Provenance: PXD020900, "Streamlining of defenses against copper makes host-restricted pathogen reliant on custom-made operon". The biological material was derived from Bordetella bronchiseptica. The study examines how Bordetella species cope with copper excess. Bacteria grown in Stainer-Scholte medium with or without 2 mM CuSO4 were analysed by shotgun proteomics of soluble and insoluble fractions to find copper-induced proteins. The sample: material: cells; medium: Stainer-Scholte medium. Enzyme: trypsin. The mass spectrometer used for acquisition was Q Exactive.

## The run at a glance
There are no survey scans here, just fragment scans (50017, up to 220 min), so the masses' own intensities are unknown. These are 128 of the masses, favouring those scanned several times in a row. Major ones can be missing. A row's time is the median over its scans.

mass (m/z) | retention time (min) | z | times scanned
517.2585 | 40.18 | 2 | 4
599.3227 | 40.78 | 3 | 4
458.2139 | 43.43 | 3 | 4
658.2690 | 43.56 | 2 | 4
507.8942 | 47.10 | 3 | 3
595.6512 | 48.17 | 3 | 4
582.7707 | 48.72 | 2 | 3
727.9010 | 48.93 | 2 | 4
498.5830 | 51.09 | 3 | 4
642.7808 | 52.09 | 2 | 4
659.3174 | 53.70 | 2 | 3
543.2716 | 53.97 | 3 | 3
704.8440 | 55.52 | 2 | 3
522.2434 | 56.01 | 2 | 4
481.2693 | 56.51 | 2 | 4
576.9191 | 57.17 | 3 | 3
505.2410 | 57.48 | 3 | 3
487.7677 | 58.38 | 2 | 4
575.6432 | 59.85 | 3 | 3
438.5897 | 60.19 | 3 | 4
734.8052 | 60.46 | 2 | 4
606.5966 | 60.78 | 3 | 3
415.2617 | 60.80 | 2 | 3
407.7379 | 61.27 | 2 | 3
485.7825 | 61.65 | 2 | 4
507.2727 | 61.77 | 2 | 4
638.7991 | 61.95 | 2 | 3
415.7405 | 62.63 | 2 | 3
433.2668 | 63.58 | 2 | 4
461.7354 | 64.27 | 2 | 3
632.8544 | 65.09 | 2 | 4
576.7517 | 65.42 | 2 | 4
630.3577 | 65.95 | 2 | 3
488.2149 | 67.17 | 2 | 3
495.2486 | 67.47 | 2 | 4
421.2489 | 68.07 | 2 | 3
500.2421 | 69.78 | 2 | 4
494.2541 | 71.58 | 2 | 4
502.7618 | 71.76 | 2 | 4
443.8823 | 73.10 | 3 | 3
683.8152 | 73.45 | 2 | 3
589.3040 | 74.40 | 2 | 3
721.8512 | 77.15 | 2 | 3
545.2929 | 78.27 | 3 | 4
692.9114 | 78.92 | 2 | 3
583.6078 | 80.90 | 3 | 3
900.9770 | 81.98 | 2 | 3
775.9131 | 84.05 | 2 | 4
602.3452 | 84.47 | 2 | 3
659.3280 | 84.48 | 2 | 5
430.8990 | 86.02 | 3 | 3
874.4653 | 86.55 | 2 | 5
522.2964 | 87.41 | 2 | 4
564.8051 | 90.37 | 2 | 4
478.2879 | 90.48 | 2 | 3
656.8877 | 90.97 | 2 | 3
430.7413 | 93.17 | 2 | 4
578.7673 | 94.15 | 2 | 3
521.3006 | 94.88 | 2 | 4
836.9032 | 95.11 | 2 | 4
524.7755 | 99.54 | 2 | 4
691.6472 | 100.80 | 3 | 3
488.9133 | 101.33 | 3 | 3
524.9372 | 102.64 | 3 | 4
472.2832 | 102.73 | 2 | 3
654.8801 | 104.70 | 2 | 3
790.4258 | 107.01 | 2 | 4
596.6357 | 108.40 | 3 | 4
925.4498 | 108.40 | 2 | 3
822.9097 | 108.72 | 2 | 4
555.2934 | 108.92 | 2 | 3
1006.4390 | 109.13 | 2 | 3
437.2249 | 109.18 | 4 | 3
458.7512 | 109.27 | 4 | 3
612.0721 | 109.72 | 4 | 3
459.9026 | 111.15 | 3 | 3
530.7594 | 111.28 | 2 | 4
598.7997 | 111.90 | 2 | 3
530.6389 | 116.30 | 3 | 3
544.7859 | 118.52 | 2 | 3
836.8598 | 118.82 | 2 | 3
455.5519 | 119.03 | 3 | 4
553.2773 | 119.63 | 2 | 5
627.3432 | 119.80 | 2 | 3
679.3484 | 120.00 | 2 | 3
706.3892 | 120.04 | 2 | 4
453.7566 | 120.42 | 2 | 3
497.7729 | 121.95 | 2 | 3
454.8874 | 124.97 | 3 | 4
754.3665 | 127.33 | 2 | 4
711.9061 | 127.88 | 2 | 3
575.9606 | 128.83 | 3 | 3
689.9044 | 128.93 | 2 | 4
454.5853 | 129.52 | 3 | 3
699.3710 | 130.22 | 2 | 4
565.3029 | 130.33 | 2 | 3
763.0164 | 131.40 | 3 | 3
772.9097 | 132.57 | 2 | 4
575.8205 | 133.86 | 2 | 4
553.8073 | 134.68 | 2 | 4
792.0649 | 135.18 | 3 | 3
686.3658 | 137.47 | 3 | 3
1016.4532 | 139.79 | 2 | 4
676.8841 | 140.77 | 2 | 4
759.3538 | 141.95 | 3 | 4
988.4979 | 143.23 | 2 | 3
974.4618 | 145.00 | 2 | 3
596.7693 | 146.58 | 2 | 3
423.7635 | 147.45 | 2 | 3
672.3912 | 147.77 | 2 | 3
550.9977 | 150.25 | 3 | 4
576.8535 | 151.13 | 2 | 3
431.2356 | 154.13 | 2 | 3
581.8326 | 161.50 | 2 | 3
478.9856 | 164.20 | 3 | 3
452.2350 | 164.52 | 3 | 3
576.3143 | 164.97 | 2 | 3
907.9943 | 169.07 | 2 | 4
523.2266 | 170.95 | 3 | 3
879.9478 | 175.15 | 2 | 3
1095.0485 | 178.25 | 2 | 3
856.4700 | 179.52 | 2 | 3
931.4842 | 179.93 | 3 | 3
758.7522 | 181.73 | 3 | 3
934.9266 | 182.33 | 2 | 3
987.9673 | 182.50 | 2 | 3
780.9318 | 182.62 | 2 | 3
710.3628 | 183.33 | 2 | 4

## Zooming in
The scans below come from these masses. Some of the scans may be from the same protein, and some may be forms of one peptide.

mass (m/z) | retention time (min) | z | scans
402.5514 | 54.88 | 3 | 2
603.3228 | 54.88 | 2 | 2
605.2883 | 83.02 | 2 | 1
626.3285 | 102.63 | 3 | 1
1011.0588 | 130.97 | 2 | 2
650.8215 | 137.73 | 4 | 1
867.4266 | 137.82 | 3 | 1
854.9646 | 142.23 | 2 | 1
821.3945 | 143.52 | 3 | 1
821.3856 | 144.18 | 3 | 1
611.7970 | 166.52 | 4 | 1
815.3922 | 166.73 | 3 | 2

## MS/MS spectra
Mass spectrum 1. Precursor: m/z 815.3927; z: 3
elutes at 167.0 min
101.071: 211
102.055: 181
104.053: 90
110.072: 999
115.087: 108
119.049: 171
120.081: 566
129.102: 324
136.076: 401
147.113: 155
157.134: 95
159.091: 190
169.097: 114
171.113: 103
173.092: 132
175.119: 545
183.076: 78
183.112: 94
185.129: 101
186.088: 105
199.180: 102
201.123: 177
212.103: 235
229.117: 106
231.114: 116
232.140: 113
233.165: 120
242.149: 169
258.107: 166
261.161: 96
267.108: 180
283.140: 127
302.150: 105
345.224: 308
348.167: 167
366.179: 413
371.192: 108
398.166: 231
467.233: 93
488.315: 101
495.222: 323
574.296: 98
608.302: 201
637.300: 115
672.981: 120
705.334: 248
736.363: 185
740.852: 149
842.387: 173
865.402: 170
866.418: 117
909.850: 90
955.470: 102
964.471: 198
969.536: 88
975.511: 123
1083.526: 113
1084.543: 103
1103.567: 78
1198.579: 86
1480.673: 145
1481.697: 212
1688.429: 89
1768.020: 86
Ranking:
* DIHELQEVPNADGALHMNDIGR (prob. 0.99)
Source protein: sulfate adenylyltransferase (cysN, A0ABR4R9N5)
Annotation:
175.119 → y1+ +R
232.140 → y2+ +G
345.224 → y3+ +I
574.296 → y5+ +ND
705.334 → y6+ +M
842.387 → y7+ +H
955.470 → y8+ +L
1083.526 → y10+ +GA
1198.579 → y11+ +D
1480.673 → y14+ +PNA
740.852 → y14++
229.117 → b2+ +DI
366.179 → b3+ +H
495.222 → b4+ +E
608.302 → b5+ +L
736.363 → b6+ +Q
865.402 → b7+ +E
964.471 → b8+ +V
348.167 → b3-H2O+
201.123 → a2+
157.134 → int(AL-CO)
171.113 → int(IG)
185.129 → int(AL)
186.088 → int(NA)
212.103 → int(PN)
242.149 → int(LQ)
258.107 → int(QE)
267.108 → int(HE)
283.140 → int(PNA)
371.192 → int(ELQ)
398.166 → int(PNAD)
101.071 → imm. Q
102.055 → imm. E
104.053 → imm. M
110.072 → imm. H

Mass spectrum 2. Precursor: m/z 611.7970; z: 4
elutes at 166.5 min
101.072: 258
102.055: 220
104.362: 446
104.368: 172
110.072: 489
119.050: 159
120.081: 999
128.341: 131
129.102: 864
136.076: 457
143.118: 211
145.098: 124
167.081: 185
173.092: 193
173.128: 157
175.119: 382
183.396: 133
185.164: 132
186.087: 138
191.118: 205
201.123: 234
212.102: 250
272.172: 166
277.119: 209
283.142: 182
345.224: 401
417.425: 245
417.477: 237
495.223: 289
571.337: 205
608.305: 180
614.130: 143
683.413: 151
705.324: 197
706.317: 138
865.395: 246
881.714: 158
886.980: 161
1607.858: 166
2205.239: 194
The same neutral mass as scan 1, at another charge and at about the same time. Shared peaks include scan 1's b4+, b5+, b7+, y1+, y3+ and y6+.
Ranking:
* DIHELQEVPNADGALHMNDIGR (prob. 0.90)
Source protein: sulfate adenylyltransferase (cysN, A0ABR4R9N5)
Annotation:
175.119 → y1+ +R
345.224 → y3+ +IG
705.324 → y6+ +MND
495.223 → b4+
608.305 → b5+ +L
865.395 → b7+ +QE
201.123 → a2+
283.142 → int(PNA)
101.072 → imm. Q
102.055 → imm. E
110.072 → imm. H

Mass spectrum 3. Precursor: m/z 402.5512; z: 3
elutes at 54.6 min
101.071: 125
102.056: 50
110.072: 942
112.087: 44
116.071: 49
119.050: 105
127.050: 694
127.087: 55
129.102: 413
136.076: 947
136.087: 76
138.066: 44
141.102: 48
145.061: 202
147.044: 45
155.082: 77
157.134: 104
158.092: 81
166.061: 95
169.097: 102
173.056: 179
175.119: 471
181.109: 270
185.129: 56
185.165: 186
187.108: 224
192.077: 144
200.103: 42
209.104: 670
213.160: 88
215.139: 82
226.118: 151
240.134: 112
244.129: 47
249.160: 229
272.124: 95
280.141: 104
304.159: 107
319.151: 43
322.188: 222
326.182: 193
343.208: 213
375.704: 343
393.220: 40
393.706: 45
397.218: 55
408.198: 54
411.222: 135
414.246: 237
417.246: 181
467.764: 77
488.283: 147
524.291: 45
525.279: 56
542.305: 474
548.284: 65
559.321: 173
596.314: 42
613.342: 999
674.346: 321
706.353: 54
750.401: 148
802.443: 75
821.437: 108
Ranking:
* GDVLAHAQAPAR (prob. 0.99)
Source protein: sulfate adenylyltransferase (cysN, A0ABR4R9N5)
Annotation:
175.119 → y1+ +R
343.208 → y3+ +PA
414.246 → y4+ +A
542.305 → y5+ +Q
613.342 → y6+ +A
750.401 → y7+ +H
375.704 → y7++
821.437 → y8+ +A
411.222 → y8++
467.764 → y9++ +L
173.056 → b2+ +GD
272.124 → b3+ +V
158.092 → y1-NH3+
326.182 → y3-NH3+
397.218 → y4-NH3+
525.279 → y5-NH3+
596.314 → y6-NH3+
145.061 → a2+
244.129 → a3+
141.102 → int(AP-CO)
157.134 → int(LA-CO)
169.097 → int(AP)
181.109 → int(AH-CO)
185.129 → int(LA)
185.165 → int(VL-CO)
200.103 → int(AQ)
209.104 → int(AH)
213.160 → int(VL)
240.134 → int(APA)
280.141 → int(AHA)
322.188 → int(LAH)
408.198 → int(AHAQ)
101.071 → imm. Q
110.072 → imm. H
112.087 → imm. R-NH3
Apparently also in the isolation window: YIEKDAALER (3+, m/z 403.22): y3+ 417.246, y4+ 488.283, y5+ 559.321, y6+ 674.346, y7+ 802.443

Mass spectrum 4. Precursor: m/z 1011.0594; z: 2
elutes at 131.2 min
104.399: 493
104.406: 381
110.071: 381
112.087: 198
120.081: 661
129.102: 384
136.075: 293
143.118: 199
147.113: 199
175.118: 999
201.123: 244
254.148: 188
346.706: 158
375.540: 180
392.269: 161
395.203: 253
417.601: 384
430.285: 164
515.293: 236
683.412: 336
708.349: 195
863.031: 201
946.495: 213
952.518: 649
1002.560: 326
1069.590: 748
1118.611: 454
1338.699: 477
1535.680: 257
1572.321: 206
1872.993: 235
Ranking:
* VASGVLRPGDEVVVQPSGVR (prob. 0.60)
Source protein: sulfate adenylyltransferase (cysN, A0ABR4R9N5), if the peptide is right
Annotation:
175.118 → y1+ +R
515.293 → y5+
1069.590 → y10+
1338.699 → y13+ +PGD
683.412 → b7+
952.518 → b10+ +PGD
143.118 → a2+
112.087 → imm. R-NH3

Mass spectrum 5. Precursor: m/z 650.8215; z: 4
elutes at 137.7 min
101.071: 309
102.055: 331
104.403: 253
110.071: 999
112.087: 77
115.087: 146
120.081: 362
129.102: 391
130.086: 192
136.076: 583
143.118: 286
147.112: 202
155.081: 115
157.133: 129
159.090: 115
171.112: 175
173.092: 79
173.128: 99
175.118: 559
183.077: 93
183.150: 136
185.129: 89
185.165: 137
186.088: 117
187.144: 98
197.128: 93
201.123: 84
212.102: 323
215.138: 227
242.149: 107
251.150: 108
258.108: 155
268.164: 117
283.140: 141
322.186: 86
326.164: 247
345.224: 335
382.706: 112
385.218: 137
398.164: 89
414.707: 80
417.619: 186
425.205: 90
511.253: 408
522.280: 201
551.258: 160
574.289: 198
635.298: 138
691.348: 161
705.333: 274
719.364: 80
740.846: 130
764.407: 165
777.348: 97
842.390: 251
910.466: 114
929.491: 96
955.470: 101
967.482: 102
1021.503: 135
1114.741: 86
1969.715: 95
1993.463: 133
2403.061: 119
Against scan 2, this peptide measures about 156.10 Da heavier. The peaks in common include that scan's y1+, y3+ and y6+. Shifted by that mass: that scan's b5+ to 764.407 (b6+ here), b7+ to 1021.503 (b8+ here).
Ranking:
* RDIHELQEVPNADGALHMNDIGR (prob. 0.99)
Source protein: sulfate adenylyltransferase (cysN, A0ABR4R9N5)
Annotation:
175.118 → y1+ +R
345.224 → y3+ +IG
574.289 → y5+ +ND
705.333 → y6+ +M
842.390 → y7+ +H
955.470 → y8+ +L
635.298 → y12++
740.846 → y14++ +PN
385.218 → b3+ +RDI
522.280 → b4+ +H
326.164 → b5++ +E
764.407 → b6+ +L
382.706 → b6++
1021.503 → b8+ +QE
511.253 → b8++
242.149 → int(GAL)
283.140 → int(PNA)
322.186 → int(ALH)
398.164 → int(PNAD)
101.071 → imm. Q
102.055 → imm. E
110.071 → imm. H
112.087 → imm. R-NH3

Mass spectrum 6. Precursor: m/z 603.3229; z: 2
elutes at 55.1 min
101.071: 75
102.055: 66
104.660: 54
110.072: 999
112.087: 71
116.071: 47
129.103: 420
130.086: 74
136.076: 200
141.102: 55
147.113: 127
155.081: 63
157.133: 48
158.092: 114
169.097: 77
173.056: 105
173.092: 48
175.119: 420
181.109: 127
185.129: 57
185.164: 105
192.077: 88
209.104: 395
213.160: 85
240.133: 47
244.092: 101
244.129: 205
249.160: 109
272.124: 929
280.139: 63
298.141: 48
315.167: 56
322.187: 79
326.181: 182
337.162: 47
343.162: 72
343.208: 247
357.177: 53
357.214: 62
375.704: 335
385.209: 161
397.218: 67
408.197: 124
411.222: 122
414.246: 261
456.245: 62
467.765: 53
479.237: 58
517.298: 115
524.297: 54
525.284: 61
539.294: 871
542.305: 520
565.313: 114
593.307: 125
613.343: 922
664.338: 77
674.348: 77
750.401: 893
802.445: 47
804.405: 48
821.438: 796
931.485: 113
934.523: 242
Same neutral mass as scan 3, in a different charge state. The peaks in common include that scan's y4+, y5+, y6+, y7+, y7++, y8+, y8++ and y9++.
Ranking:
* GDVLAHAQAPAR (prob. 0.99)
Source protein: sulfate adenylyltransferase (cysN, A0ABR4R9N5)
Annotation:
175.119 → y1+ +R
343.208 → y3+ +PA
414.246 → y4+ +A
542.305 → y5+ +Q
613.343 → y6+ +A
750.401 → y7+ +H
375.704 → y7++
821.438 → y8+ +A
411.222 → y8++
934.523 → y9+ +L
467.765 → y9++
517.298 → y10++ +V
173.056 → b2+ +GD
272.124 → b3+ +V
385.209 → b4+ +L
456.245 → b5+ +A
593.307 → b6+ +H
664.338 → b7+ +A
158.092 → y1-NH3+
326.181 → y3-NH3+
397.218 → y4-NH3+
525.284 → y5-NH3+
804.405 → y8-NH3+
244.129 → a3+
357.214 → a4+
565.313 → a6+
141.102 → int(AP-CO)
157.133 → int(LA-CO)
169.097 → int(AP)
181.109 → int(AH-CO)
185.129 → int(LA)
185.164 → int(VL-CO)
209.104 → int(AH)
213.160 → int(VL)
240.133 → int(APA)
280.139 → int(AHA)
322.187 → int(LAH)
337.162 → int(HAQ)
408.197 → int(AHAQ)
101.071 → imm. Q
110.072 → imm. H
112.087 → imm. R-NH3

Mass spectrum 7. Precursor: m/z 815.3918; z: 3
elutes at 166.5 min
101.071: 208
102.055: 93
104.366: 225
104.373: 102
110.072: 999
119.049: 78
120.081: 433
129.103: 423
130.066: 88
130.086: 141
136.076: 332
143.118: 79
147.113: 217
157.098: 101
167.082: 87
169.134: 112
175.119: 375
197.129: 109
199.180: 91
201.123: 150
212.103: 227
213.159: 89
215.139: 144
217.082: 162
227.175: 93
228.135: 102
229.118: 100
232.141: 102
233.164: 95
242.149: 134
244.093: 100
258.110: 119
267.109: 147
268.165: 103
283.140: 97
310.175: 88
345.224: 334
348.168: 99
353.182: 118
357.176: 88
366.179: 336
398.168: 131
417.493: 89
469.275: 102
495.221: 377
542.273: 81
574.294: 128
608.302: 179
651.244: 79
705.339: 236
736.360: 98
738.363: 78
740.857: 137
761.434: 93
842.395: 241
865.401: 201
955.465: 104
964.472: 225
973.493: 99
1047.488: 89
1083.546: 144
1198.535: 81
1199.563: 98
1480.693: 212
Same precursor as scan 1. Recurring here: that scan's y3+, y5+, y6+, y7+, y8+, y10+, y14+ and y14++.
Ranking:
* DIHELQEVPNADGALHMNDIGR (prob. 0.99)
Source protein: sulfate adenylyltransferase (cysN, A0ABR4R9N5)
Annotation:
175.119 → y1+ +R
232.141 → y2+ +G
345.224 → y3+ +I
574.294 → y5+ +ND
705.339 → y6+ +M
842.395 → y7+ +H
955.465 → y8+ +L
1083.546 → y10+ +GA
542.273 → y10++
1480.693 → y14+
740.857 → y14++
229.118 → b2+ +DI
366.179 → b3+ +H
495.221 → b4+ +E
608.302 → b5+ +L
736.360 → b6+ +Q
865.401 → b7+ +E
964.472 → b8+ +V
348.168 → b3-H2O+
201.123 → a2+
169.134 → int(VP-CO)
197.129 → int(VP)
212.103 → int(PN)
242.149 → int(LQ)
244.093 → int(ADG)
258.110 → int(QE)
267.109 → int(HE)
283.140 → int(PNA)
357.176 → int(QEV)
398.168 → int(PNAD)
101.071 → imm. Q
102.055 → imm. E
110.072 → imm. H

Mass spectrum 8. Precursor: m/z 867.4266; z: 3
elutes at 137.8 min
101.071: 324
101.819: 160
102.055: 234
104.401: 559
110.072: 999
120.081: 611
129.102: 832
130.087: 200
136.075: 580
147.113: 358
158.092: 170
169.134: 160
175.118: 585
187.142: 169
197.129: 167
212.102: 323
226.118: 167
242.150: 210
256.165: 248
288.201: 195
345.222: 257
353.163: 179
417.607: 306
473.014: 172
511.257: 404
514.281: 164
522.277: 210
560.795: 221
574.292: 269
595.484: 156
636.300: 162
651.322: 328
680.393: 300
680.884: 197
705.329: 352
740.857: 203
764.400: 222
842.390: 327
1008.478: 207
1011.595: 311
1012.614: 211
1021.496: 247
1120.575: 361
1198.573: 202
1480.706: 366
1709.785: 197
Same neutral mass as scan 5, in a different charge state and at about the same time. The peaks in common include scan 5's b8+, b8++, y1+, y3+, y5+, y6+, y7+ and y14++.
Ranking:
* RDIHELQEVPNADGALHMNDIGR (prob. 0.99)
Source protein: sulfate adenylyltransferase (cysN, A0ABR4R9N5)
Annotation:
175.118 → y1+ +R
345.222 → y3+ +IG
574.292 → y5+ +ND
705.329 → y6+ +M
842.390 → y7+ +H
1198.573 → y11+
1480.706 → y14+ +PNA
740.857 → y14++
522.277 → b4+
651.322 → b5+ +E
764.400 → b6+ +L
1021.496 → b8+ +QE
511.257 → b8++
1120.575 → b9+ +V
560.795 → b9++
158.092 → y1-NH3+
169.134 → int(VP-CO)
197.129 → int(VP)
212.102 → int(PN)
242.150 → int(LQ)
101.071 → imm. Q
102.055 → imm. E
110.072 → imm. H

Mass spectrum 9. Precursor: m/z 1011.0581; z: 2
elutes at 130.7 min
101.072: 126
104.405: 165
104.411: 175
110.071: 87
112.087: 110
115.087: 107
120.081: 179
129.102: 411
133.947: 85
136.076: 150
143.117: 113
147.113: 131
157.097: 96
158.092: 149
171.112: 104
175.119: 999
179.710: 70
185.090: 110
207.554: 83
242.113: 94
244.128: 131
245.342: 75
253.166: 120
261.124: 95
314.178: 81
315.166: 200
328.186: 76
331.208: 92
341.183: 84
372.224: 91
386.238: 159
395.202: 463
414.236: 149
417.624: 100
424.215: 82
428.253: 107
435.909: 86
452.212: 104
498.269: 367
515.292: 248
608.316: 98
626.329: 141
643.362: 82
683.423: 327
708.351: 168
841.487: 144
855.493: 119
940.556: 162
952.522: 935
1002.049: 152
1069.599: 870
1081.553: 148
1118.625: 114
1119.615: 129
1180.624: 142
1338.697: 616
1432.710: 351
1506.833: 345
Ranking:
* VASGVLRPGDEVVVQPSGVR (prob. 0.99)
Source protein: sulfate adenylyltransferase (cysN, A0ABR4R9N5)
Annotation:
175.119 → y1+ +R
331.208 → y3+ +GV
515.292 → y5+ +PS
841.487 → y8+ +VVQ
940.556 → y9+ +V
1069.599 → y10+ +E
1338.697 → y13+ +PGD
171.112 → b2+ +VA
315.166 → b4+ +SG
414.236 → b5+ +V
683.423 → b7+ +LR
952.522 → b10+ +PGD
1081.553 → b11+ +E
1180.624 → b12+ +V
1506.833 → b15+ +VVQ
158.092 → y1-NH3+
498.269 → y5-NH3+
626.329 → y6-NH3+
143.117 → a2+
386.238 → a5+
1002.049 → parent-H2O++
129.102 → int(GV-CO)
157.097 → int(GV)
185.090 → int(PS)
242.113 → int(PSG)
244.128 → int(SGV)
328.186 → int(EVV)
341.183 → int(PSGV)
101.072 → imm. Q
112.087 → imm. R-NH3

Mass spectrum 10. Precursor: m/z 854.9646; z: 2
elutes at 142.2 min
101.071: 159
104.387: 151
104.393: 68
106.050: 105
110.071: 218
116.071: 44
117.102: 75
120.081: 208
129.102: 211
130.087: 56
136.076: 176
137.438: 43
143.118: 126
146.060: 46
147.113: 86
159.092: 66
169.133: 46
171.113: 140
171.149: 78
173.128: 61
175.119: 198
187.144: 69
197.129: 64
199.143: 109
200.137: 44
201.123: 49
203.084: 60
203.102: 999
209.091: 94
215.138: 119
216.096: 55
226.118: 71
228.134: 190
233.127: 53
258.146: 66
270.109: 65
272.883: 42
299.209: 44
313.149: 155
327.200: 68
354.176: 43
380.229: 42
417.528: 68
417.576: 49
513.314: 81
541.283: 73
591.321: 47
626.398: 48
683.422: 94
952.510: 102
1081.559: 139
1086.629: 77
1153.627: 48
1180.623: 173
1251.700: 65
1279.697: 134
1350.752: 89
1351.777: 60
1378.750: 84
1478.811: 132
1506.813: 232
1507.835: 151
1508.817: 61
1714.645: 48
Against scan 9, the neutral mass is about 312.19 Da lighter. Recurring here: scan 9's b2+, b7+, b10+, b11+, b12+ and b15+. Moved by the same mass: that scan's y5+ to 203.102 (y2+ here).
Ranking:
* VASGVLRPGDEVVVQPS (prob. 0.99)
Source protein: sulfate adenylyltransferase (cysN, A0ABR4R9N5)
Annotation:
106.050 → y1+ +S
203.102 → y2+ +P
171.113 → b2+ +VA
258.146 → b3+ +S
683.422 → b7+
952.510 → b10+ +PGD
1081.559 → b11+ +E
541.283 → b11++
1180.623 → b12+ +V
1279.697 → b13+ +V
1378.750 → b14+ +V
1506.813 → b15+ +Q
313.149 → y3-H2O+
143.118 → a2+
1251.700 → a13+
216.096 → int(ASG)
270.109 → int(PGD)
327.200 → int(VVQ)
101.071 → imm. Q

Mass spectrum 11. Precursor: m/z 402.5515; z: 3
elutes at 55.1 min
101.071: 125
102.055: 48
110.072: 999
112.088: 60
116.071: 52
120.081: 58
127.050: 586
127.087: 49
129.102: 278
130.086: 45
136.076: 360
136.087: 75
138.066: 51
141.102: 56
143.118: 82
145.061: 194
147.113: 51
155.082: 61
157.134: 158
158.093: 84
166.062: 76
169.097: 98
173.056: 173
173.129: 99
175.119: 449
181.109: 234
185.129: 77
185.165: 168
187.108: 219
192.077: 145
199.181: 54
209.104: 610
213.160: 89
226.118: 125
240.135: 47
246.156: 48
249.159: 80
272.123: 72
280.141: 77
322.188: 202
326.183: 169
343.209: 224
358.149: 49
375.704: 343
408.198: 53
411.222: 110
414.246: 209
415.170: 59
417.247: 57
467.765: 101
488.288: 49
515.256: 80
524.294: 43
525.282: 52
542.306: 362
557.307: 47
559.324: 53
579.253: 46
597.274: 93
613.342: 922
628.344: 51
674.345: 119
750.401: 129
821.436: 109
The same precursor as scan 3. Recurring here: scan 3's y4+, y5+, y6+, y7+, y7++, y8+, y8++ and y9++.
Ranking:
* GDVLAHAQAPAR (prob. 0.99)
Source protein: sulfate adenylyltransferase (cysN, A0ABR4R9N5)
Annotation:
175.119 → y1+ +R
246.156 → y2+ +A
343.209 → y3+ +P
414.246 → y4+ +A
542.306 → y5+ +Q
613.342 → y6+ +A
750.401 → y7+ +H
375.704 → y7++
821.436 → y8+ +A
411.222 → y8++
467.765 → y9++ +L
173.056 → b2+ +GD
272.123 → b3+ +V
158.093 → y1-NH3+
326.183 → y3-NH3+
525.282 → y5-NH3+
145.061 → a2+
141.102 → int(AP-CO)
157.134 → int(LA-CO)
169.097 → int(AP)
181.109 → int(AH-CO)
185.129 → int(LA)
185.165 → int(VL-CO)
209.104 → int(AH)
213.160 → int(VL)
240.135 → int(APA)
280.141 → int(AHA)
322.188 → int(LAH)
408.198 → int(AHAQ)
101.071 → imm. Q
110.072 → imm. H
112.088 → imm. R-NH3

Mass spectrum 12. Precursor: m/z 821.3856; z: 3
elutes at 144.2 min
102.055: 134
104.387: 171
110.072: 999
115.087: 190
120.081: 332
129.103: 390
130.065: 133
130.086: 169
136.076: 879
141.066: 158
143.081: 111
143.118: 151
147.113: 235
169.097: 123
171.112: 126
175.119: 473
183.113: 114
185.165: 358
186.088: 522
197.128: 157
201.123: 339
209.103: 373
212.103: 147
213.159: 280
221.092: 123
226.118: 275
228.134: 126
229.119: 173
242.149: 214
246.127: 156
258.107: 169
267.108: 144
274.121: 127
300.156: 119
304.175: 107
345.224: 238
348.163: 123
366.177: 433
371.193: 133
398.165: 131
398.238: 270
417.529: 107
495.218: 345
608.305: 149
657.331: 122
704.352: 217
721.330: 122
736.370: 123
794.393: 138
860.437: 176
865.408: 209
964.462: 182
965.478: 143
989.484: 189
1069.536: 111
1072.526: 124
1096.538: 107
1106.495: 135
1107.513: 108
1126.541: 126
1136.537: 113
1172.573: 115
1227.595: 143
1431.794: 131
Ranking:
* DIHELQEVPN[Deamidated]ADGALHM[Oxidation]NDIGR selected as M+1 (prob. 0.70)
* DIHELQEVPNADGALHM[Oxidation]NDIGR selected as M+2 (prob. 0.05)
Source protein: sulfate adenylyltransferase (cysN, A0ABR4R9N5), if the peptide is right
Annotation (best match):
175.119 → y1+ +R
345.224 → y3+ +IG
721.330 → y6+ +M[Oxidation]ND
229.119 → b2+ +DI
366.177 → b3+ +H
495.218 → b4+ +E
608.305 → b5+ +L
736.370 → b6+ +Q
865.408 → b7+ +E
964.462 → b8+ +V
657.331 → y6-CH4SO+
794.393 → y7-CH4SO+
348.163 → b3-H2O+
1106.495 → b20-H2O++
201.123 → a2+
242.149 → int(GAL)
371.193 → int(ELQ)
102.055 → imm. E
110.072 → imm. H

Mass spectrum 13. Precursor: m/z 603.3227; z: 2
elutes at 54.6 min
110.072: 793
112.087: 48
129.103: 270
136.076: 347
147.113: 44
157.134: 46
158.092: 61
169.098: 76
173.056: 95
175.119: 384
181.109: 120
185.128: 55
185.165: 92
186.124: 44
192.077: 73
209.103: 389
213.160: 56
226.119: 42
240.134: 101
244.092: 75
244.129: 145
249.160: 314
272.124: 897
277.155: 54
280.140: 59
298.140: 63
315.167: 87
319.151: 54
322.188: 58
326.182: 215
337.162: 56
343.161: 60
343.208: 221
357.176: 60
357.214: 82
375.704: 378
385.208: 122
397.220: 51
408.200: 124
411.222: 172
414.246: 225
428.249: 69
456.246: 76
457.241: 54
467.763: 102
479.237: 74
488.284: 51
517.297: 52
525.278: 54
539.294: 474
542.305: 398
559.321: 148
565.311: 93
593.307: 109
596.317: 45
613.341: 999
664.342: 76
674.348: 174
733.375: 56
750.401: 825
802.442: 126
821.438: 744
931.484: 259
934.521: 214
The same precursor as scan 6. Recurring here: scan 6's y6+, y7+, y7++, y8+, y8++, y9+, y9++ and y10++.
Ranking:
* GDVLAHAQAPAR (prob. 0.99)
Source protein: sulfate adenylyltransferase (cysN, A0ABR4R9N5)
Annotation:
175.119 → y1+ +R
343.208 → y3+ +PA
414.246 → y4+ +A
542.305 → y5+ +Q
613.341 → y6+ +A
750.401 → y7+ +H
375.704 → y7++
821.438 → y8+ +A
411.222 → y8++
934.521 → y9+ +L
467.763 → y9++
517.297 → y10++ +V
173.056 → b2+ +GD
272.124 → b3+ +V
385.208 → b4+ +L
456.246 → b5+ +A
593.307 → b6+ +H
664.342 → b7+ +A
158.092 → y1-NH3+
326.182 → y3-NH3+
397.220 → y4-NH3+
525.278 → y5-NH3+
596.317 → y6-NH3+
733.375 → y7-NH3+
244.129 → a3+
357.214 → a4+
428.249 → a5+
565.311 → a6+
157.134 → int(LA-CO)
169.098 → int(AP)
181.109 → int(AH-CO)
185.128 → int(LA)
185.165 → int(VL-CO)
209.103 → int(AH)
213.160 → int(VL)
240.134 → int(APA)
280.140 → int(AHA)
322.188 → int(LAH)
337.162 → int(HAQ)
408.200 → int(AHAQ)
110.072 → imm. H
112.087 → imm. R-NH3
Apparently also in the isolation window: YIEKDAALER (2+, m/z 604.32): b2+ 277.155, y4+ 488.284, y5+ 559.321, y6+ 674.348, y7+ 802.442, y8+ 931.484

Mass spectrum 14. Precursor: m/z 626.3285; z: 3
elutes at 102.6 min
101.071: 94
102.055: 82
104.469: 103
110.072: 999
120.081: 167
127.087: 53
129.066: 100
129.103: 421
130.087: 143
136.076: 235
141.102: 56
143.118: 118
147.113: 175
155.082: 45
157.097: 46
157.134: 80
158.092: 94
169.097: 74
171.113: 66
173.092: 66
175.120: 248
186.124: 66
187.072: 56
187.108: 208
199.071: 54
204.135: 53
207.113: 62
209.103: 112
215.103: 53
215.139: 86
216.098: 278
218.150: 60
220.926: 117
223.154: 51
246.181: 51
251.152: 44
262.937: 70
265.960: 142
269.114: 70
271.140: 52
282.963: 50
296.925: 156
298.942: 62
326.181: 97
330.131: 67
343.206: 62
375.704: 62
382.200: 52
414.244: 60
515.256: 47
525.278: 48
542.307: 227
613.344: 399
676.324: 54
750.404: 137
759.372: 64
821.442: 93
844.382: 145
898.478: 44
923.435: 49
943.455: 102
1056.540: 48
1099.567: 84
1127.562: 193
Against scan 11, the neutral mass is about 671.33 Da heavier. Shared peaks include scan 11's y1+, y3+, y4+, y5+, y6+, y7+, y7++ and y8+. Moved by the same mass: that scan's b2+ to 844.382 (b8+ here), b3+ to 943.455 (b9+ here).
Ranking:
* DVDVSRGDVLAHAQAPAR (prob. 0.99)
Source protein: sulfate adenylyltransferase (cysN, A0ABR4R9N5)
Annotation:
175.120 → y1+ +R
343.206 → y3+ +PA
414.244 → y4+ +A
542.307 → y5+ +Q
613.344 → y6+ +A
750.404 → y7+ +H
375.704 → y7++
821.442 → y8+ +A
215.103 → b2+ +DV
330.131 → b3+ +D
844.382 → b8+
943.455 → b9+ +V
1056.540 → b10+ +L
1127.562 → b11+ +A
158.092 → y1-NH3+
326.181 → y3-NH3+
525.278 → y5-NH3+
759.372 → b15-NH3++
187.108 → a2+
141.102 → int(AP-CO)
169.097 → int(AP)
209.103 → int(AH)
271.140 → int(AQA)
101.071 → imm. Q
110.072 → imm. H

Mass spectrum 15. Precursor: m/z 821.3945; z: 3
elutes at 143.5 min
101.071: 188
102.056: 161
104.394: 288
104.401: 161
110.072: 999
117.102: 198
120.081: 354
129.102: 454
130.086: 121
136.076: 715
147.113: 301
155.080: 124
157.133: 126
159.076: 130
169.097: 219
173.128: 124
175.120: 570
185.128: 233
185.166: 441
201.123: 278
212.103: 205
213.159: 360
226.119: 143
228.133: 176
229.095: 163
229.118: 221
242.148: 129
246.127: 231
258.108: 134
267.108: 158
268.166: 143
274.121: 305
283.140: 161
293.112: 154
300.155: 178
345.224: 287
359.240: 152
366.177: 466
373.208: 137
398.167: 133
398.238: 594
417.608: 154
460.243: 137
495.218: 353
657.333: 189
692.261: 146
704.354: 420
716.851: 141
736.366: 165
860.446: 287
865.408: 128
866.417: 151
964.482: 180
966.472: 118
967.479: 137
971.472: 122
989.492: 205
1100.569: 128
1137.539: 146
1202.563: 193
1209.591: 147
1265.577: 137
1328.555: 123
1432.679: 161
Ranking:
* DIHELQEVPNADGALHM[Oxidation]NDIGR selected as M+2 (prob. 0.90)
Source protein: sulfate adenylyltransferase (cysN, A0ABR4R9N5)
Annotation:
175.120 → y1+ +R
345.224 → y3+ +IG
460.243 → y4+ +D
971.472 → y8+
229.118 → b2+ +DI
366.177 → b3+ +H
495.218 → b4+ +E
736.366 → b6+ +LQ
865.408 → b7+ +E
964.482 → b8+ +V
657.333 → y6-CH4SO+
201.123 → a2+
242.148 → int(GAL)
283.140 → int(PNA)
398.167 → int(PNAD)
101.071 → imm. Q
102.056 → imm. E
110.072 → imm. H
866.417 → b7+ isotope

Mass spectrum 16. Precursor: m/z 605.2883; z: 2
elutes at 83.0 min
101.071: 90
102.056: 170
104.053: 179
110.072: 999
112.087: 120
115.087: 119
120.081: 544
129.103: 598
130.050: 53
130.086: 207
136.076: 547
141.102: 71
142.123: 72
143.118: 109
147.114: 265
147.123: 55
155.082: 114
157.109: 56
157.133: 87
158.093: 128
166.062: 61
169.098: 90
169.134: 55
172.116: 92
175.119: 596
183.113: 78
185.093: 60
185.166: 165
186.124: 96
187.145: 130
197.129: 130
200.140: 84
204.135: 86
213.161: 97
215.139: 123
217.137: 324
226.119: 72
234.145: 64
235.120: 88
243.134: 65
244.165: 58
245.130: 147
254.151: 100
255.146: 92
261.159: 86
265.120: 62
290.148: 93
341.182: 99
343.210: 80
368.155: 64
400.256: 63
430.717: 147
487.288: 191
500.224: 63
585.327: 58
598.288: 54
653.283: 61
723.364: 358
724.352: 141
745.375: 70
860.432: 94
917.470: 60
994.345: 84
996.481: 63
Ranking: unknown

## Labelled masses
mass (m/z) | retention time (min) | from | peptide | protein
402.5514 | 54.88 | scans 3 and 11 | GDVLAHAQAPAR | cysN
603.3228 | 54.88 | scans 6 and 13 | GDVLAHAQAPAR | cysN
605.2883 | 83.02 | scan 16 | unassigned | -
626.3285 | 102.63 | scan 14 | DVDVSRGDVLAHAQAPAR | cysN
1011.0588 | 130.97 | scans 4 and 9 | VASGVLRPGDEVVVQPSGVR | cysN
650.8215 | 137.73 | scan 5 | RDIHELQEVPNADGALHMNDIGR | cysN
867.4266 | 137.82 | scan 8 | RDIHELQEVPNADGALHMNDIGR | cysN
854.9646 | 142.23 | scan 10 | VASGVLRPGDEVVVQPS | cysN
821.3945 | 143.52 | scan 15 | DIHELQEVPNADGALHM[Oxidation]NDIGR selected as M+2 | cysN
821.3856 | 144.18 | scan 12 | DIHELQEVPN[Deamidated]ADGALHM[Oxidation]NDIGR selected as M+1 (uncertain) | cysN, if the peptide is right
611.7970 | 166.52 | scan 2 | DIHELQEVPNADGALHMNDIGR | cysN
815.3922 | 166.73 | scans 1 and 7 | DIHELQEVPNADGALHMNDIGR | cysN

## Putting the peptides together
- Scans 1, 2, 3, 5, 6, 7, 8, 9, 10, 11, 13, 14 and 15: 6 peptides of sulfate adenylyltransferase (cysN, A0ABR4R9N5). These scans cover residues 262-281, 310-327 and 370-392 of its 432 residues. Scans 4 and 12 may belong here too.